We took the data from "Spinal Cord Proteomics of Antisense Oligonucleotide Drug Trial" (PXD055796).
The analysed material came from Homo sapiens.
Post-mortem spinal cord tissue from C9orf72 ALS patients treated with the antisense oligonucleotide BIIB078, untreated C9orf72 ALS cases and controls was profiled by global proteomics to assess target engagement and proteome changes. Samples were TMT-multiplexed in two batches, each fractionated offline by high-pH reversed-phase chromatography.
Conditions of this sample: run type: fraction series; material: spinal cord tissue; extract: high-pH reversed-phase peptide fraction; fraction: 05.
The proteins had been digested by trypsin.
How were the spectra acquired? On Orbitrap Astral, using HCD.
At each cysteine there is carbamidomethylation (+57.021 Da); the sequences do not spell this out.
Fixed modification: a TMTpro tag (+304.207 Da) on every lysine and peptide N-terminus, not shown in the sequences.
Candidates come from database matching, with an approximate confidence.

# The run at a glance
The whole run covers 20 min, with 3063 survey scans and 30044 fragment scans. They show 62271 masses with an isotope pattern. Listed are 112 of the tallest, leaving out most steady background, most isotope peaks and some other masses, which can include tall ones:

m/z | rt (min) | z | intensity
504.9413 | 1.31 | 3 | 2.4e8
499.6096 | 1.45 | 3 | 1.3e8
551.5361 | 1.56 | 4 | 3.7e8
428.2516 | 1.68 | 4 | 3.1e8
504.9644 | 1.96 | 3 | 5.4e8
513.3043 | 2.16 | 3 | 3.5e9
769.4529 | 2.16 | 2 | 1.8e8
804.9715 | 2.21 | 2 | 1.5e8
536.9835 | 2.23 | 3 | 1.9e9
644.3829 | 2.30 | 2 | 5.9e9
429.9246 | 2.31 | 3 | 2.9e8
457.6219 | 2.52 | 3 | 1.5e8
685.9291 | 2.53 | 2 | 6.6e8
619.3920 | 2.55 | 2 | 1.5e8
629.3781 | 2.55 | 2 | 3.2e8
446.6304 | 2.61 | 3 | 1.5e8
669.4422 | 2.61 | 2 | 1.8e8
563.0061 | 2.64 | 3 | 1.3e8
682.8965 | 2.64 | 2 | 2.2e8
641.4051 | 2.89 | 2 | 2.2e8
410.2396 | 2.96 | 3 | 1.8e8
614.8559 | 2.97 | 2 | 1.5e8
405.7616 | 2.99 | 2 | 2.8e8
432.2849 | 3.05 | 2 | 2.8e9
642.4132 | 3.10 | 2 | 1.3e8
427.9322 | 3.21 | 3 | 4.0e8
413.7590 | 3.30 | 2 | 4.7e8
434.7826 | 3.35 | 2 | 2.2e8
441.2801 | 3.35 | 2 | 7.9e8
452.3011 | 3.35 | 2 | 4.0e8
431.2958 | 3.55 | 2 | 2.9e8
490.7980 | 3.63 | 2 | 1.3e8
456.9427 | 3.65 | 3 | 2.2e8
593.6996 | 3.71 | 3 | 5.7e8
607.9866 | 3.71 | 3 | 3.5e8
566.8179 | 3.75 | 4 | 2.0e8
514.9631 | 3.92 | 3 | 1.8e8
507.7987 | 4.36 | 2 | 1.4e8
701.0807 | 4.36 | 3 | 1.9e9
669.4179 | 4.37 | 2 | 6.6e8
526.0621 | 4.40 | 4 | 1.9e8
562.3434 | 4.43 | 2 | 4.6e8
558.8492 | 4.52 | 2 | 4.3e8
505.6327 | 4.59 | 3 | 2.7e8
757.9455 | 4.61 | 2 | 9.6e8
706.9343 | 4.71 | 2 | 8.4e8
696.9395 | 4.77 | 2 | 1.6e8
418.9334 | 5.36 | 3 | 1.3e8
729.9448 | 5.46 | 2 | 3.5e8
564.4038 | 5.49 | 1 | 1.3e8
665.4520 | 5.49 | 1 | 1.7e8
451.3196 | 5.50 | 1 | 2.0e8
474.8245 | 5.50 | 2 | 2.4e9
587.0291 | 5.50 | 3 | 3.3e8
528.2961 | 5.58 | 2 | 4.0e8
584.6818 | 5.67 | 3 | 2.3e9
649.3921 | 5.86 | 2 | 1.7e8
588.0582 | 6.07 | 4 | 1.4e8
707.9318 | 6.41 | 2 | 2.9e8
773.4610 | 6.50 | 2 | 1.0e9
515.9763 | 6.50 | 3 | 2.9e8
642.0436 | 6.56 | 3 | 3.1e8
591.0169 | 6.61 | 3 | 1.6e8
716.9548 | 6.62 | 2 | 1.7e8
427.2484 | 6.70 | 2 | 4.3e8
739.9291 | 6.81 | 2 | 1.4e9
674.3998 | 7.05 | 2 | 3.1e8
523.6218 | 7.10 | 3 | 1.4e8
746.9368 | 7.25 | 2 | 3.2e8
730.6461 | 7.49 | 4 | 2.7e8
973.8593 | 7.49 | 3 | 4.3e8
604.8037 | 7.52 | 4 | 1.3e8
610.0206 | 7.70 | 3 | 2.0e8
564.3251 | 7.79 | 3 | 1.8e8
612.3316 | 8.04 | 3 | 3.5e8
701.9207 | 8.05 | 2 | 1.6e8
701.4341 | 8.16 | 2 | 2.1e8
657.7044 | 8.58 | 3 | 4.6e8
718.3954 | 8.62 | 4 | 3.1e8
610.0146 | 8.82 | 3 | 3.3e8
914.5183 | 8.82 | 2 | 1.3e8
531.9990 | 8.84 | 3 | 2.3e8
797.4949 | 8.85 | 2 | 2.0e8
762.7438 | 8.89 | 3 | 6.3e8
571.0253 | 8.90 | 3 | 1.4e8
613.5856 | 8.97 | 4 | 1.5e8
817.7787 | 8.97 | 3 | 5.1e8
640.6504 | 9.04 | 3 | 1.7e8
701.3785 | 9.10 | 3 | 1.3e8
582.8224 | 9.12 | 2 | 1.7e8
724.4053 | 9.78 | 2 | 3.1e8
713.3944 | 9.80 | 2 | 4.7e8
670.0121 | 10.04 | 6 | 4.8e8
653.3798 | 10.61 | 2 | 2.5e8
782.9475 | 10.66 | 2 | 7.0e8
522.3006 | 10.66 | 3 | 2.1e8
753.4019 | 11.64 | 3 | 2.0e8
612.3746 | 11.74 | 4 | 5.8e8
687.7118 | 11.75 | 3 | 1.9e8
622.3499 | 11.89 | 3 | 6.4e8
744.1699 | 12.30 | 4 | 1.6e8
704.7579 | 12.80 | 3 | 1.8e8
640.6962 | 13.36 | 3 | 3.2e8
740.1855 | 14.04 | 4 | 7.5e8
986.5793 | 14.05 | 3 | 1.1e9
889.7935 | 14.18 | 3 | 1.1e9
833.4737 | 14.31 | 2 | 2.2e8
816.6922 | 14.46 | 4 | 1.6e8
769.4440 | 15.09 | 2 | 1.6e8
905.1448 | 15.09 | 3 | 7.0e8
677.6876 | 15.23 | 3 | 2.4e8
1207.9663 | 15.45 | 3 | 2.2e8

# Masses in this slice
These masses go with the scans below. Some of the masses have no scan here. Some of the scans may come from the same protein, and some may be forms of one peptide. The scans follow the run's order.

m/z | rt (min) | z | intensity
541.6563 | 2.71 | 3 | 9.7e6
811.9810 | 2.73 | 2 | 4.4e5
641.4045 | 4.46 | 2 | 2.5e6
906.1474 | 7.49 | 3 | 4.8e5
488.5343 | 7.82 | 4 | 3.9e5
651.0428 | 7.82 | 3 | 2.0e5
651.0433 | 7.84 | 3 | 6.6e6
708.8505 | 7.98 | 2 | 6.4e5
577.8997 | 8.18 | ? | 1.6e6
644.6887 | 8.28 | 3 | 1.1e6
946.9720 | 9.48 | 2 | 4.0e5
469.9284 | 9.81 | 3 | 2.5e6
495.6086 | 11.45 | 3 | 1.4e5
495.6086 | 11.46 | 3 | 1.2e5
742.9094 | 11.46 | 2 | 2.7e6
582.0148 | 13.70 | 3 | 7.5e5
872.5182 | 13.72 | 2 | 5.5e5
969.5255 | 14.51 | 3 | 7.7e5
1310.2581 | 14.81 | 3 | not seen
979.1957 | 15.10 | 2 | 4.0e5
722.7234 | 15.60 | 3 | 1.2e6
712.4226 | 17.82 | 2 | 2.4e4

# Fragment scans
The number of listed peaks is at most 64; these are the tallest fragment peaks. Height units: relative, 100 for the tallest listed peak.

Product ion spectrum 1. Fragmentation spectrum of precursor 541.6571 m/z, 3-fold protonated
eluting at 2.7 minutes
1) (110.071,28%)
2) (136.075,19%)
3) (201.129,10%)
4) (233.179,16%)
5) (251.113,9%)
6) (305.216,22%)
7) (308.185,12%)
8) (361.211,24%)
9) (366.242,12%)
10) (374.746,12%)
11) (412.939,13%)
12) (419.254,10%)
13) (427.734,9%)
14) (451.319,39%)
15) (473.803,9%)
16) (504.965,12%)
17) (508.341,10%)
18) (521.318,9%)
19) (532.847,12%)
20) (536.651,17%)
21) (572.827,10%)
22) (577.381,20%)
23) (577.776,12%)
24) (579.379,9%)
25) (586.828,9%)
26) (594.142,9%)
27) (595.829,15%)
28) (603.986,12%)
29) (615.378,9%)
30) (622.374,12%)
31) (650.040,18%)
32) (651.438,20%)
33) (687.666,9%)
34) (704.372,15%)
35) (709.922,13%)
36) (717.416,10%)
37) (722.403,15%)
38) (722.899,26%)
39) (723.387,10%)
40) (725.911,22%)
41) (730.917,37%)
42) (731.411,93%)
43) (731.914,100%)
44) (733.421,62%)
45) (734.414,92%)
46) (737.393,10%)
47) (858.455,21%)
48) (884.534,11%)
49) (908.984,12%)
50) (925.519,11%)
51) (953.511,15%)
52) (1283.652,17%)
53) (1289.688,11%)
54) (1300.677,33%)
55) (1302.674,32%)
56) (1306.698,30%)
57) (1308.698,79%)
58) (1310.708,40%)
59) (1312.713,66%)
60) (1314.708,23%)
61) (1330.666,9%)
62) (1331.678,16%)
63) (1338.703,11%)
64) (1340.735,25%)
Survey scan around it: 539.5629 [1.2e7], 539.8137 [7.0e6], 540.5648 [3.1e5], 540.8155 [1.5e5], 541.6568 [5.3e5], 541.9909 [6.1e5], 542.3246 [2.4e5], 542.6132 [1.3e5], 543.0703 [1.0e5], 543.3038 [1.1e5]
Peak annotations:
451.319	y1 +K
651.438	y3 +SL
374.746	y4^2 +P
586.828	b8^2
366.242	y4-NH3^2
521.318	y7-NH3^2
704.372	b3-NH3
858.455	b5-NH3
305.216	whole tag
Proposed peptide: MERPGPSLK
Match confidence: highly likely

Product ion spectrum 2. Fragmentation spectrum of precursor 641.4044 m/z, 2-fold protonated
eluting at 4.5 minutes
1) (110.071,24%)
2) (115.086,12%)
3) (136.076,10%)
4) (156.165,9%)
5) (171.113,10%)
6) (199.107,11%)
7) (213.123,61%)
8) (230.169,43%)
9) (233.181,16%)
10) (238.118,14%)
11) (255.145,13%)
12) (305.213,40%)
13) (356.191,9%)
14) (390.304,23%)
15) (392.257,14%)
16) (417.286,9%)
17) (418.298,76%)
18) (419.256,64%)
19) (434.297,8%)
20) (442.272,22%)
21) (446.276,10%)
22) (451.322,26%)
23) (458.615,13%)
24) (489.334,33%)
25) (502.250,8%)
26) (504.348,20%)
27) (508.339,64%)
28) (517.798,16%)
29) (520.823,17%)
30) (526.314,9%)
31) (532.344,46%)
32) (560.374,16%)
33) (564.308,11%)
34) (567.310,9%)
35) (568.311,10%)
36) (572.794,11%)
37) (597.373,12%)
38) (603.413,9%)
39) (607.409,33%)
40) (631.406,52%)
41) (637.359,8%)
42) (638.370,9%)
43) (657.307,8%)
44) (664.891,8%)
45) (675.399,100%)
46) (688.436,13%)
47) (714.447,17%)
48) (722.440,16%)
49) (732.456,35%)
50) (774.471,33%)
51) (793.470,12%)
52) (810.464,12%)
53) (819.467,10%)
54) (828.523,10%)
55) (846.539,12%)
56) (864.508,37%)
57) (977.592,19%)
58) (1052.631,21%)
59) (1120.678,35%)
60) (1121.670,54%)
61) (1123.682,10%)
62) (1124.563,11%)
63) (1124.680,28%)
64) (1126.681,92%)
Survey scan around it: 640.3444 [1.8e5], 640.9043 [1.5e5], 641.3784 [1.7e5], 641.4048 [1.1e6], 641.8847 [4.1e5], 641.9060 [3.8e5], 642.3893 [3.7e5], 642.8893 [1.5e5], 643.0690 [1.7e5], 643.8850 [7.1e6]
Peak annotations:
451.322	y1 +K
508.339	y2 +G
607.409	y3 +V
722.440	y4 +D
793.470	y5 +A
864.508	y6 +A
418.298	b1 +L
489.334	b2 +A
560.374	b3 +A
675.399	b4 +D
774.471	b5 +V
434.297	y1-NH3
390.304	a1
305.213	whole tag
Proposed peptide: LAADVGK
Match confidence: almost certain

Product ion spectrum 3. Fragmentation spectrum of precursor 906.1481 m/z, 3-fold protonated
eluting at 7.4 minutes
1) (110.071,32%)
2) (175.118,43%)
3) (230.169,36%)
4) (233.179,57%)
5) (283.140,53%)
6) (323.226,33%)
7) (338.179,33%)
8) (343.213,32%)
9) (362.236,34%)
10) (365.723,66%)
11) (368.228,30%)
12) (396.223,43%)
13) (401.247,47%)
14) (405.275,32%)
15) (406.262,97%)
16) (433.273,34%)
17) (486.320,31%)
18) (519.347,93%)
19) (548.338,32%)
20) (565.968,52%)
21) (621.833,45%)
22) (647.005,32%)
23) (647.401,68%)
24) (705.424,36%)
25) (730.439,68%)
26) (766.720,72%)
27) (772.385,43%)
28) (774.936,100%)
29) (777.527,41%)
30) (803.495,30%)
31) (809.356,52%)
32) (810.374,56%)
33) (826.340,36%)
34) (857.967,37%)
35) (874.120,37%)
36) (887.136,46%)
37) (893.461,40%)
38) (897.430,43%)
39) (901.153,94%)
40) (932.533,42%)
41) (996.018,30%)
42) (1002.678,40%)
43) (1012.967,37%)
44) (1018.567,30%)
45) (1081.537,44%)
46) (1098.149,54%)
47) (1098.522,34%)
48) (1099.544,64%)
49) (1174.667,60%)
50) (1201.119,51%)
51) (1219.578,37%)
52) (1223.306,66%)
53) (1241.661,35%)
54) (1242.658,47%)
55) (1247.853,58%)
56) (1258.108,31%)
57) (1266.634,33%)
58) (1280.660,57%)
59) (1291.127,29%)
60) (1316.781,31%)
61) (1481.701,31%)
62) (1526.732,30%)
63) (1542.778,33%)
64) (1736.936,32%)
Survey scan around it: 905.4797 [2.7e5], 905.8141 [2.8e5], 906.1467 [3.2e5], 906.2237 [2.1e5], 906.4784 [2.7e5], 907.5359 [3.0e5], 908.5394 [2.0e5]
Peak annotations: nothing assigned
Proposed peptide: no confident match

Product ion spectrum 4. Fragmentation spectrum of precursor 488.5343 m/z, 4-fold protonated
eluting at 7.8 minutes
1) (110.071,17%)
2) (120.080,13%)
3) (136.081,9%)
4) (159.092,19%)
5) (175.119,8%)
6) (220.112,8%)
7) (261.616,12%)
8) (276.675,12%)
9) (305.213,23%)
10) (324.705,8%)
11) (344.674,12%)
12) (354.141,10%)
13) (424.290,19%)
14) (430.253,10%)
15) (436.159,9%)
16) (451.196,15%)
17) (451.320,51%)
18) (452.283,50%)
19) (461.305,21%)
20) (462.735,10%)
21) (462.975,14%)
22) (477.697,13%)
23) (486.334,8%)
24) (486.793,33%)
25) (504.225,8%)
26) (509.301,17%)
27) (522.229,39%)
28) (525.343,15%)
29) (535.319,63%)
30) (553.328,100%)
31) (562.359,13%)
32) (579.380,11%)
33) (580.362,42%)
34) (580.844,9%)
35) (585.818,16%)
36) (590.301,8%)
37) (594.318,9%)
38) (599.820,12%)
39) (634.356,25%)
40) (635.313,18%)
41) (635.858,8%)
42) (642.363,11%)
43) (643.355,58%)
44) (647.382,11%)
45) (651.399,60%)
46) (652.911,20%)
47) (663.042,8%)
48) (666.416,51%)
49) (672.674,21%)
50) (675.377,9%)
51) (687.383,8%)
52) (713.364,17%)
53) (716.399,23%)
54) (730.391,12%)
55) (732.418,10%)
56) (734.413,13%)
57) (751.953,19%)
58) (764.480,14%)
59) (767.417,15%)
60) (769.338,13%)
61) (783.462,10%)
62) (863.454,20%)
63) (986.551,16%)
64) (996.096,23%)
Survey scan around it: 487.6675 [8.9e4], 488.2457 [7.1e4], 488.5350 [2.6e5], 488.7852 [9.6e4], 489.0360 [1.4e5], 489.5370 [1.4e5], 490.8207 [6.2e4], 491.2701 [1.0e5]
Peak annotations:
451.320	y1 +K
580.362	y2 +E
651.399	y3 +A
764.480	y4 +L
486.793	y6^2 +HA
643.355	y9^2 +PTD
452.283	b1 +F
553.328	b2 +T
666.416	b3 +L
594.318	b8^2
562.359	y2-H2O
585.818	y8-H2O^2
634.356	y9-H2O^2
535.319	b2-H2O
424.290	a1
525.343	a2
354.141	int(TDH)
451.196	int(PTDH)
522.229	int(PTDHA)
635.313	int(PTDHAL)
110.071	H immonium
120.080	F immonium
305.213	whole tag
Proposed peptide: FTLPTDHALAEK
Match confidence: almost certain

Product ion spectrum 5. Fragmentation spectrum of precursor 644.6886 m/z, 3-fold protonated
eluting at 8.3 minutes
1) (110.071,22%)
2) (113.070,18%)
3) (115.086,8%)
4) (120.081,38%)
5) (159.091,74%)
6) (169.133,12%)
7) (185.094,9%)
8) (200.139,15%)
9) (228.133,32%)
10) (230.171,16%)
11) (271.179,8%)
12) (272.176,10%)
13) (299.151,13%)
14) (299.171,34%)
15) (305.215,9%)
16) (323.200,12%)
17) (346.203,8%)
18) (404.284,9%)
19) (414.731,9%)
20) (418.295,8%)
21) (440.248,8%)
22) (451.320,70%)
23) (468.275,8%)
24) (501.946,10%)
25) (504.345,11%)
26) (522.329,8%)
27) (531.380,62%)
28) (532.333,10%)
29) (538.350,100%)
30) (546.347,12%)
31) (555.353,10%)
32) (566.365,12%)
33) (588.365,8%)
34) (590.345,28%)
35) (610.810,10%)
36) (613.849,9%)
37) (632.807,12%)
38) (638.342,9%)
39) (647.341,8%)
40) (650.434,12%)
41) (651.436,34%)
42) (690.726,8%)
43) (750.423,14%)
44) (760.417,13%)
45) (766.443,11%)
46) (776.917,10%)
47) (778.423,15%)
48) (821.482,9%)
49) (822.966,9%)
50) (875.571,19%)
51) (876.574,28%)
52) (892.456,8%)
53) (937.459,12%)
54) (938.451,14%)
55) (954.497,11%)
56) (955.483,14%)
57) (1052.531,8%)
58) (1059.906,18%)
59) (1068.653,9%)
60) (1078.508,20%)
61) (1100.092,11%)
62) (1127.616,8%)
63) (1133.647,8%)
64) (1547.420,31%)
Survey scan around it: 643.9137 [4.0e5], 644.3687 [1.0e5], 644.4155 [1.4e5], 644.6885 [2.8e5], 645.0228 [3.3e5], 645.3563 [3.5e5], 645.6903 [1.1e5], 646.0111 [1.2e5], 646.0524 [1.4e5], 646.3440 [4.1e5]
Peak annotations:
451.320	y1 +K
538.350	y2 +S
651.436	y3 +L
590.345	b3 +GLD
778.423	b5 +TS
938.451	b6 +C
776.917	y10-NH3^2
760.417	b5-H2O
159.091	W immonium
305.215	whole tag
Proposed peptide: GLDTSCRWLSK as its M+1 isotope
Match confidence: highly likely

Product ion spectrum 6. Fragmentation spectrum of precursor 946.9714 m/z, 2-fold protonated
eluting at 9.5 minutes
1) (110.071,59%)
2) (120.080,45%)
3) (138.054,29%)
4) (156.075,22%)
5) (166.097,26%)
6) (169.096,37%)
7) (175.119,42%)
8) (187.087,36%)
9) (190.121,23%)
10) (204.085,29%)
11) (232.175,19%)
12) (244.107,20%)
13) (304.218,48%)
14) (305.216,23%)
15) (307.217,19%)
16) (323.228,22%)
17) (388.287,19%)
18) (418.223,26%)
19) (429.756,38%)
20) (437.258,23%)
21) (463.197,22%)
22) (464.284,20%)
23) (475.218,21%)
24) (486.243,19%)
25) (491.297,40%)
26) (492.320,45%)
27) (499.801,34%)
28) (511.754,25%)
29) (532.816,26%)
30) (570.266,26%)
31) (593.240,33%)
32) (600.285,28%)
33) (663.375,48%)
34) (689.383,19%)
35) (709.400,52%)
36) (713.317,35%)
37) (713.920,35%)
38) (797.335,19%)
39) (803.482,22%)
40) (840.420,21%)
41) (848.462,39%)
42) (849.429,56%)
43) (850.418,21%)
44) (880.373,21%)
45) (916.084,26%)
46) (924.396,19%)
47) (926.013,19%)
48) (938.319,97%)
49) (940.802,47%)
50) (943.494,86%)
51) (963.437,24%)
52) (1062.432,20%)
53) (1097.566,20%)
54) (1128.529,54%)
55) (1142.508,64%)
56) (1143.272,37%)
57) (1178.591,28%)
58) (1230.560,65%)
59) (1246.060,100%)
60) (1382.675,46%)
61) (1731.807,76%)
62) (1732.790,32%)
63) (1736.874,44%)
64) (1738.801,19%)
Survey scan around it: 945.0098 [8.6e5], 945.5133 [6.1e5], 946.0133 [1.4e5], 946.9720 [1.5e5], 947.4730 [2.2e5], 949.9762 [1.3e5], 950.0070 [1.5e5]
Peak annotations:
175.119	y1 +R
1230.560	y11
491.297	b1 +W
663.375	b3 +TA
848.462	b5 +AN
1178.591	b8 +SWG
600.285	y5-H2O
1142.508	y10-NH3
305.216	whole tag
Proposed peptide: WTAANSWGPAWGER
Match confidence: more likely than not

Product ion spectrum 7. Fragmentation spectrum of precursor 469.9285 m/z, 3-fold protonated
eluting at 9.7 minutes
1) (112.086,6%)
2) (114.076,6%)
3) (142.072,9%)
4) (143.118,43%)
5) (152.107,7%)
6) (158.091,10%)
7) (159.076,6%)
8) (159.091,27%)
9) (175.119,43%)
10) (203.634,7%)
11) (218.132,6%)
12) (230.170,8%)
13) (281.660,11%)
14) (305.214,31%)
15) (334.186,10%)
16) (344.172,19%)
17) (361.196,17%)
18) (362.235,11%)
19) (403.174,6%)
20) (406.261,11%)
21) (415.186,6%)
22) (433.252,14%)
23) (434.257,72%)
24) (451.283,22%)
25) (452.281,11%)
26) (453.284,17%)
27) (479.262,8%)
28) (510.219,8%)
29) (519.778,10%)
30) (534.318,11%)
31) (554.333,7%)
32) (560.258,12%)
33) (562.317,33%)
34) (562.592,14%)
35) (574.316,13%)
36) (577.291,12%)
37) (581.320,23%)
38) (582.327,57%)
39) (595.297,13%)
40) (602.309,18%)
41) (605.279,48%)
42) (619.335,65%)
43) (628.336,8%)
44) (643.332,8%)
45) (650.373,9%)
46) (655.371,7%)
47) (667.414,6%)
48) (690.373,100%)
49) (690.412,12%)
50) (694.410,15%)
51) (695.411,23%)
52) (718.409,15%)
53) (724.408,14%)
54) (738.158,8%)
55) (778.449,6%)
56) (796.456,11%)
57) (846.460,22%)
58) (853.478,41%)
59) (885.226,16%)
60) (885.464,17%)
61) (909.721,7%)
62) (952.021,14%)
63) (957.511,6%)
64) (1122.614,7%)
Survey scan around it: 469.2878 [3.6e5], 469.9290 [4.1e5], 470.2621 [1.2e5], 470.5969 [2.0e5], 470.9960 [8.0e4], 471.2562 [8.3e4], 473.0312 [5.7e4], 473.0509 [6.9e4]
Peak annotations:
175.119	y1 +R
361.196	y2 +W
577.291	y4 +S(-h2o)F
690.373	y5 +L
846.460	y7 +GV
434.257	b1 +E
562.317	b2 +Q
619.335	b3 +G
718.409	b4 +V
158.091	y1-NH3
344.172	y2-NH3
560.258	y4-NH3
602.309	b3-NH3
406.261	a1
534.318	a2
690.412	a4
403.174	int(S(-h2o)FW)
112.086	R-NH3 immonium
159.091	W immonium
305.214	whole tag
Proposed peptide: EQGVLS(-h2o)FWR
Match confidence: more likely than not

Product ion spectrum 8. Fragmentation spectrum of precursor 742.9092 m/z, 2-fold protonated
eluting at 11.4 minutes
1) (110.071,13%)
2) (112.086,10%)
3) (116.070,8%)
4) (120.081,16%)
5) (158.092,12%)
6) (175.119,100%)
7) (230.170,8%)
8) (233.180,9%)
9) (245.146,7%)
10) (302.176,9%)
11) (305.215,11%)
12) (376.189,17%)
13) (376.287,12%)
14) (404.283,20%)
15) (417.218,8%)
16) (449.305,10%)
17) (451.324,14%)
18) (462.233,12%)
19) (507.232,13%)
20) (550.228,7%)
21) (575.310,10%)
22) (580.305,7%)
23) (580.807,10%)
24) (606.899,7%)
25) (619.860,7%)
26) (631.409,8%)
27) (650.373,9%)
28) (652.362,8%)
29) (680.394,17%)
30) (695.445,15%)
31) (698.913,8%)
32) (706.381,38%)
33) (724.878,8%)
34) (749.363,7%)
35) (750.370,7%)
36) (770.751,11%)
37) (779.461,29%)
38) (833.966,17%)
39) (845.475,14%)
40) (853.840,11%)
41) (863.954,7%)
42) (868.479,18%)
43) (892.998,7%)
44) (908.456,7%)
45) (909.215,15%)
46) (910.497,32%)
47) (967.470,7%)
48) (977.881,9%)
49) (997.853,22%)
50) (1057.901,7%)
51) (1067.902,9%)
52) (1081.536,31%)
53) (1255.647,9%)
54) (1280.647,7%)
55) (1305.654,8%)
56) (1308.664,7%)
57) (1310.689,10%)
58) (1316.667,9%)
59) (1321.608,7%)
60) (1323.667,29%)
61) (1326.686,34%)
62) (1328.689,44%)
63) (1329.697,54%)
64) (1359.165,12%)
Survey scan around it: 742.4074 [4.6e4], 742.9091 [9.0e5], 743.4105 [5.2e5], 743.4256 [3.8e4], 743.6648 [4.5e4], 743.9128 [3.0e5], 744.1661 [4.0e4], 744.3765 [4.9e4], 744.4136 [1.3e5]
Peak annotations:
175.119	y1 +R
462.233	y4 +ATD
575.310	y5 +L
1081.536	y9
404.283	b1 +V
680.394	b3 +FE
779.461	b4 +V
910.497	b5 +M
1310.689	b9
158.092	y1-NH3
376.287	a1
417.218	int(MLAT)
112.086	R-NH3 immonium
120.081	F immonium
305.215	whole tag
Proposed peptide: VFEVMLATDR
Match confidence: almost certain

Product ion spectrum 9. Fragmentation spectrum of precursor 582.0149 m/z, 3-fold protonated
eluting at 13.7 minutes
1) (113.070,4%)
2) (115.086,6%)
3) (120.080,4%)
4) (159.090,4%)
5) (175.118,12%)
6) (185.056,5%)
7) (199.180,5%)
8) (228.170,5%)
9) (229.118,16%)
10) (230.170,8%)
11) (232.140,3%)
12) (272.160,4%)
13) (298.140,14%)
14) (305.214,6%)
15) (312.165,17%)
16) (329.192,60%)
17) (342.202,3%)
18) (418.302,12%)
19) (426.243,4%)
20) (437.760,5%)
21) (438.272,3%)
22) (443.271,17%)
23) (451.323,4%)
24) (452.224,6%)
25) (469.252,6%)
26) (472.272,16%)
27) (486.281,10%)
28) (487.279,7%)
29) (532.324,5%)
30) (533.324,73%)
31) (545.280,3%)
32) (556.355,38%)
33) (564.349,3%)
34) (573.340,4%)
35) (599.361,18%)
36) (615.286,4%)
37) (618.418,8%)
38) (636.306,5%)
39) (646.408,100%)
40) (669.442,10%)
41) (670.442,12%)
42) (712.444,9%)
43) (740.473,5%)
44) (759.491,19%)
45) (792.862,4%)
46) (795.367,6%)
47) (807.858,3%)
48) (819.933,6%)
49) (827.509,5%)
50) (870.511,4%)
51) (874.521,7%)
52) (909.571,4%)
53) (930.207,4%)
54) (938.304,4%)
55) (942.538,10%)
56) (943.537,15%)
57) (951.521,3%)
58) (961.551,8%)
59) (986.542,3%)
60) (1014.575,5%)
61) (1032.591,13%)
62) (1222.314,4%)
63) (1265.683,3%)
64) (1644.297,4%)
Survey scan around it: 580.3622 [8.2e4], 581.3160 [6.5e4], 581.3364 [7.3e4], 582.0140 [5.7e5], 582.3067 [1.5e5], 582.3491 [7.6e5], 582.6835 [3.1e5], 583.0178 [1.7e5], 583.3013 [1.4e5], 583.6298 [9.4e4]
Peak annotations:
175.118	y1 +R
232.140	y2 +G
329.192	y3 +P
486.281	y4 +R(cit)
599.361	y5 +L
712.444	y6 +L
870.511	y8 +SA
418.302	b1 +I
533.324	b2 +D
646.408	b3 +I
759.491	b4 +L
874.521	b5 +D
961.551	b6 +S
1032.591	b7 +A
312.165	y3-NH3
469.252	y4-NH3
943.537	b6-H2O
1014.575	b7-H2O
618.418	a3
229.118	int(DI)
272.160	int(SAL)
342.202	int(DIL)
305.214	whole tag
Proposed peptide: IDILDSALLR(cit)PGR
Match confidence: highly likely

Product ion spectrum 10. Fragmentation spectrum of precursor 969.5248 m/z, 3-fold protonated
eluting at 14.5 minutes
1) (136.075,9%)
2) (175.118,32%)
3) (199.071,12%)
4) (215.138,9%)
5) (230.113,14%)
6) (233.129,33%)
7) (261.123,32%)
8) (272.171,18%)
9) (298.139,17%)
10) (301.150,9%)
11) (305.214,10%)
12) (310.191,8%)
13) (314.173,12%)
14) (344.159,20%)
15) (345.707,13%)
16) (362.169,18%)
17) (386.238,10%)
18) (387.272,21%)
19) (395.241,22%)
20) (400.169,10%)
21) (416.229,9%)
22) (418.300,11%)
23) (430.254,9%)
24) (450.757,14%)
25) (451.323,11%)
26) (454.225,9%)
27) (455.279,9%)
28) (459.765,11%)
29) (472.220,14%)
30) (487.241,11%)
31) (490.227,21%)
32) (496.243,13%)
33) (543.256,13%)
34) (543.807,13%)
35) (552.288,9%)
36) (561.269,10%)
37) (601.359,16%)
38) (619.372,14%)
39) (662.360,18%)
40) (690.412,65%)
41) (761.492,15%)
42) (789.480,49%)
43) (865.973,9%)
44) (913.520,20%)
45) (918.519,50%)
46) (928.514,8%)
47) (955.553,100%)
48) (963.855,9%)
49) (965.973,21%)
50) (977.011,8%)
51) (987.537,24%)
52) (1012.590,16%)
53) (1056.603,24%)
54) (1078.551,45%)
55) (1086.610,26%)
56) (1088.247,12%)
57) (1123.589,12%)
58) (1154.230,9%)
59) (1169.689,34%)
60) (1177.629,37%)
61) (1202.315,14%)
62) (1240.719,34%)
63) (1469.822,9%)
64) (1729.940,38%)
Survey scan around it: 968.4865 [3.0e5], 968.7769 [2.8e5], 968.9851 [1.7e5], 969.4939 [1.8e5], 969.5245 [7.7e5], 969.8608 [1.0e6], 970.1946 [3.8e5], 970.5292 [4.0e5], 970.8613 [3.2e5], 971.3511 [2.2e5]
Peak annotations:
175.118	y1 +R
387.272	y3 +LV
955.553	y9
1056.603	y10 +T
1169.689	y11 +L
1240.719	y12 +A
1469.822	y14 +TQ
1729.940	y16 +PY
418.300	b1 +L
619.372	b3 +NS
690.412	b4 +A
789.480	b5 +V
918.519	b6 +E
1078.551	b7 +C
1177.629	b8 +V
601.359	b3-H2O
963.855	p-NH3^3
215.138	int(LT)
230.113	int(TQ)
233.129	int(PY-CO)
261.123	int(PY)
301.150	int(TQA)
344.159	int(PYT-H2O)
362.169	int(PYT)
490.227	int(PYTQ)
561.269	int(PYTQA)
136.075	Y immonium
305.214	whole tag
Proposed peptide: LNSAVECVPYTQALTPATALDLVR
Match confidence: almost certain

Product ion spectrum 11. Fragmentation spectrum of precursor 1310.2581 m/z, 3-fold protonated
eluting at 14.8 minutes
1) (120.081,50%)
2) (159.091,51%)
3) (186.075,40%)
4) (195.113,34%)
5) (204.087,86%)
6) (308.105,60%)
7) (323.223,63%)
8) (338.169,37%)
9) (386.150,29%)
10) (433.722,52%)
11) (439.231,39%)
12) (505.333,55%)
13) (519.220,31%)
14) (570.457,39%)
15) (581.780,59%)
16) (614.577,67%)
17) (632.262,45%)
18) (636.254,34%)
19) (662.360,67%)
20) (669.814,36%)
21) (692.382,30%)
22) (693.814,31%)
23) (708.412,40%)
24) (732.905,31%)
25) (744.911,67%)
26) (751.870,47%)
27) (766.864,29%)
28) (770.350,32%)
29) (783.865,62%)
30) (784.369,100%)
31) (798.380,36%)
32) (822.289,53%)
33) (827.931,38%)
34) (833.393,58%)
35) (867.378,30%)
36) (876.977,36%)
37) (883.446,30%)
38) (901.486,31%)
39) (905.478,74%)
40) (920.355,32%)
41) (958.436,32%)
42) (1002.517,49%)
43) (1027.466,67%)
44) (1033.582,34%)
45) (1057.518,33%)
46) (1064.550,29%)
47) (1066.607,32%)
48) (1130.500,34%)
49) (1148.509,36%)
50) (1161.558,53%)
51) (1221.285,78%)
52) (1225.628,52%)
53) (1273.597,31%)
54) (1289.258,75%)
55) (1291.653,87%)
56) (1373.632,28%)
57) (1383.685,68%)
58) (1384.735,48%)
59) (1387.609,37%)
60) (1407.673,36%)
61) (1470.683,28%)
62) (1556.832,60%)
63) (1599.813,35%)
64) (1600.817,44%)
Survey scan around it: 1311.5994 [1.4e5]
Peak annotations:
783.865	y14^2
505.333	b2 +TV
1027.466	b6
1161.558	y11-CH4SO
751.870	y14-CH4SO^2
120.081	F immonium
159.091	W immonium
784.369	y14^2 iso1
Proposed peptide: TVSDCCPDFWDFCLGVPPPFPPIQGCM(ox)HGGR as its M+2 isotope
Match confidence: about even

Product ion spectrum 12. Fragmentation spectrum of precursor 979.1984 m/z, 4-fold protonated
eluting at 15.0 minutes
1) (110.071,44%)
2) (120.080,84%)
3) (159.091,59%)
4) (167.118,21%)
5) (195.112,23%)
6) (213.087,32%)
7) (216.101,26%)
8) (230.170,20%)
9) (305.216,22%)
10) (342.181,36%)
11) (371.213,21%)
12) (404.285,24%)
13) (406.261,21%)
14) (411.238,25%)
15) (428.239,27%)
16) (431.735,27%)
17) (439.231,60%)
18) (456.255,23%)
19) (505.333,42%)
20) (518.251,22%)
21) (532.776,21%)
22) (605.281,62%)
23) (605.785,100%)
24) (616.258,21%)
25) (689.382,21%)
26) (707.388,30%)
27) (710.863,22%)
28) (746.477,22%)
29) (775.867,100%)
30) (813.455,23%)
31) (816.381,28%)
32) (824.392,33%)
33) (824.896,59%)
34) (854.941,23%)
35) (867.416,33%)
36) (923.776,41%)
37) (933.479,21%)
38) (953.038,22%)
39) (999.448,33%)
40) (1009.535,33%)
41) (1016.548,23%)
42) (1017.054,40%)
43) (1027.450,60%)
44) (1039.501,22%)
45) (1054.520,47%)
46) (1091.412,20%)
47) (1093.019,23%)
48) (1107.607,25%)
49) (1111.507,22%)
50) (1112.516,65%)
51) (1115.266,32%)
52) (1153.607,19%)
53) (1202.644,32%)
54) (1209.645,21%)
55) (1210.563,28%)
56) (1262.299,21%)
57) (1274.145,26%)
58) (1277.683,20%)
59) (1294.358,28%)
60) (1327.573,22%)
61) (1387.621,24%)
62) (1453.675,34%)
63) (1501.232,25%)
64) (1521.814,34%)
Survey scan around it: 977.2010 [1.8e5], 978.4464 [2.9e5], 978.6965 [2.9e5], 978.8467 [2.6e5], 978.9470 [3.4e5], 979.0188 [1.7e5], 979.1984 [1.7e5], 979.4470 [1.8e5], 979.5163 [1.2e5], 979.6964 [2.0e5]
Peak annotations:
1112.516	y10
605.281	y11^2 +P
1453.675	y13 +PF
775.867	y14^2 +P
824.392	y15^2 +P
406.261	b1 +T
505.333	b2 +V
707.388	b4 +SD
867.416	b5 +C
1027.450	b6 +C
689.382	b4-H2O
999.448	a6
342.181	int(PPF)
439.231	int(PPPF)
110.071	H immonium
120.080	F immonium
159.091	W immonium
305.216	whole tag
605.785	y11^2 iso1
824.896	y15^2 iso1
Proposed peptide: TVSDCCPDFWDFCLGVPPPFPPIQGCMHGGR as its M+3 isotope
Match confidence: highly likely

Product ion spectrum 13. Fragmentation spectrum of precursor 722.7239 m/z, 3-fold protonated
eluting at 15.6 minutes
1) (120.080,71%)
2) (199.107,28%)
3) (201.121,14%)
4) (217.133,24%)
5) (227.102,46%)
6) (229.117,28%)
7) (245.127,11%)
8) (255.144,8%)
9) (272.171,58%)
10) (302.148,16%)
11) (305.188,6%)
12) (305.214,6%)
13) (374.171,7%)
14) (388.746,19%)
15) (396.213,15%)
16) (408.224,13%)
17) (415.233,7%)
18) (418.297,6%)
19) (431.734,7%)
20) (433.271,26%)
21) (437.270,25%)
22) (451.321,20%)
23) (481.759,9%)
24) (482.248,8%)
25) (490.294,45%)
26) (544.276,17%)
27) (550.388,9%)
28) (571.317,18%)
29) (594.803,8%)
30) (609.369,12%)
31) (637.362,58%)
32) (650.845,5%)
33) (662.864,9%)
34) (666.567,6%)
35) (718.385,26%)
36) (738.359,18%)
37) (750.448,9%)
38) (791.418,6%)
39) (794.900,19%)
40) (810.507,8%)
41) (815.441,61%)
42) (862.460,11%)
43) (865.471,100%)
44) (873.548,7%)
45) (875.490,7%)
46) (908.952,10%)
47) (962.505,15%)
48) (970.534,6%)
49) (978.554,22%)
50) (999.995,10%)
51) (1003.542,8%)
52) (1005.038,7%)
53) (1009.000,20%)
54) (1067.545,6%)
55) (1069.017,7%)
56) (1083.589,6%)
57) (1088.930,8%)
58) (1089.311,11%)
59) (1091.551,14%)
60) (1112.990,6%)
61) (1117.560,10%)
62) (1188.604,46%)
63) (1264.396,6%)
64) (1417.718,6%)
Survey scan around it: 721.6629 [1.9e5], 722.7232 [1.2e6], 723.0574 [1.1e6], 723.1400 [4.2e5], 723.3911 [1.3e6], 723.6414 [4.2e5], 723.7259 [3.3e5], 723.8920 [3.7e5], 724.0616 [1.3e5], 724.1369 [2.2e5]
Peak annotations:
272.171	y2 +PR
571.317	y5 +GLE
718.385	y6 +F
815.441	y7 +P
408.224	y7^2
962.505	y8 +F
481.759	y8^2
1091.551	y9 +E
1188.604	y10 +P
594.803	y10^2
433.271	b1 +Q
490.294	b2 +G
637.362	b3 +F
750.448	b4 +I
865.471	b5 +D
978.554	b6 +L
255.144	y2-NH3
609.369	a3
199.107	int(PE-CO)
201.121	int(ID-CO)
217.133	int(FP-CO)
227.102	int(PE)
229.117	int(ID)
245.127	int(FP)
302.148	int(PFG)
374.171	int(PEF)
415.233	int(PFGL)
544.276	int(PFGLE)
120.080	F immonium
305.214	whole tag
Proposed peptide: QGFIDLPEFPFGLEPR
Match confidence: almost certain

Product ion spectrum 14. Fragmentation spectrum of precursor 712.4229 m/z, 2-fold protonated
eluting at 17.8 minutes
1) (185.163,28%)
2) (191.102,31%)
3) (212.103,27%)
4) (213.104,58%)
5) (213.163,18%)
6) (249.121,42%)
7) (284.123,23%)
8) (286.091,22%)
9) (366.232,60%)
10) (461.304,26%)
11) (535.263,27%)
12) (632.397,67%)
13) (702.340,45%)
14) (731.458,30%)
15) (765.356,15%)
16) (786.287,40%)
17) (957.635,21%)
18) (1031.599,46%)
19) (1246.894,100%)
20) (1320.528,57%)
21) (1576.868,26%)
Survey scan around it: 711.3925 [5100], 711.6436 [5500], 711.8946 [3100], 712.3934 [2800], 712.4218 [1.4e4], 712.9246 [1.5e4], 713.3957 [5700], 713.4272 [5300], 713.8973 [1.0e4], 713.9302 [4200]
Peak annotations:
191.102	y2 +TA
632.397	b3 +DLV
731.458	b4 +V
957.635	b6 +LL
Proposed peptide: DLVVLLFETA
Match confidence: more likely than not

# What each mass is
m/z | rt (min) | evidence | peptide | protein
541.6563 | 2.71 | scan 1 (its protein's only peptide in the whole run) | MERPGPSLK | ISYNA1 (rests on one peptide)
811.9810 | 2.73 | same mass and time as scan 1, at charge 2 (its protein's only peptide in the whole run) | MERPGPSLK | ISYNA1 (rests on one peptide)
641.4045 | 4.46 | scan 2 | LAADVGK | SLC25A5 (or a close relative)
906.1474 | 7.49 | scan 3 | unknown | -
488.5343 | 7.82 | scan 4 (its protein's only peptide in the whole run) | FTLPTDHALAEK | STEAP3 (rests on one peptide)
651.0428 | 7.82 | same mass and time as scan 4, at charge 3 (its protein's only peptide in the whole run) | FTLPTDHALAEK | STEAP3 (rests on one peptide)
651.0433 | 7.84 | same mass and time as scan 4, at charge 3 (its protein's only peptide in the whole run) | FTLPTDHALAEK | STEAP3 (rests on one peptide)
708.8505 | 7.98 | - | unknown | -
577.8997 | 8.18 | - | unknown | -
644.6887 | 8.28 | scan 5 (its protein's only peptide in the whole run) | GLDTSCRWLSK as its M+1 isotope | NDE1 (rests on one peptide)
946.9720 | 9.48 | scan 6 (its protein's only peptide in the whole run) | WTAANSWGPAWGER (uncertain) | TINAGL1, if the peptide is right (rests on one peptide)
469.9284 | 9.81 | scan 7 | EQGVLS(-h2o)FWR (uncertain) | SLC25A5 (or a close relative), if the peptide is right
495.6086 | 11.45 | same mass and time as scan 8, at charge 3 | VFEVMLATDR | PCMT1
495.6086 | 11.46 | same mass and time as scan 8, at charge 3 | VFEVMLATDR | PCMT1
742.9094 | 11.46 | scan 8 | VFEVMLATDR | PCMT1
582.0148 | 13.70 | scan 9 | IDILDSALLR(cit)PGR | PSMC5
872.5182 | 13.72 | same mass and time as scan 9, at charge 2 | IDILDSALLR(cit)PGR | PSMC5
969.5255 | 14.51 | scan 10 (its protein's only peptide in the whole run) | LNSAVECVPYTQALTPATALDLVR | MOCS3 (rests on one peptide)
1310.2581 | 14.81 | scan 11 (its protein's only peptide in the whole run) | TVSDCCPDFWDFCLGVPPPFPPIQGCM(ox)HGGR as its M+2 isotope (only a guess) | TINAGL1, if the peptide is right (rests on one peptide)
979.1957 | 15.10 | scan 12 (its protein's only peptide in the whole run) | TVSDCCPDFWDFCLGVPPPFPPIQGCMHGGR as its M+3 isotope | TINAGL1 (rests on one peptide)
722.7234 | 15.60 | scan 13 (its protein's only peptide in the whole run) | QGFIDLPEFPFGLEPR | BHMT (rests on one peptide)
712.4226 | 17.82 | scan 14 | DLVVLLFETA (uncertain) | HSP90AB1 (or a close relative), if the peptide is right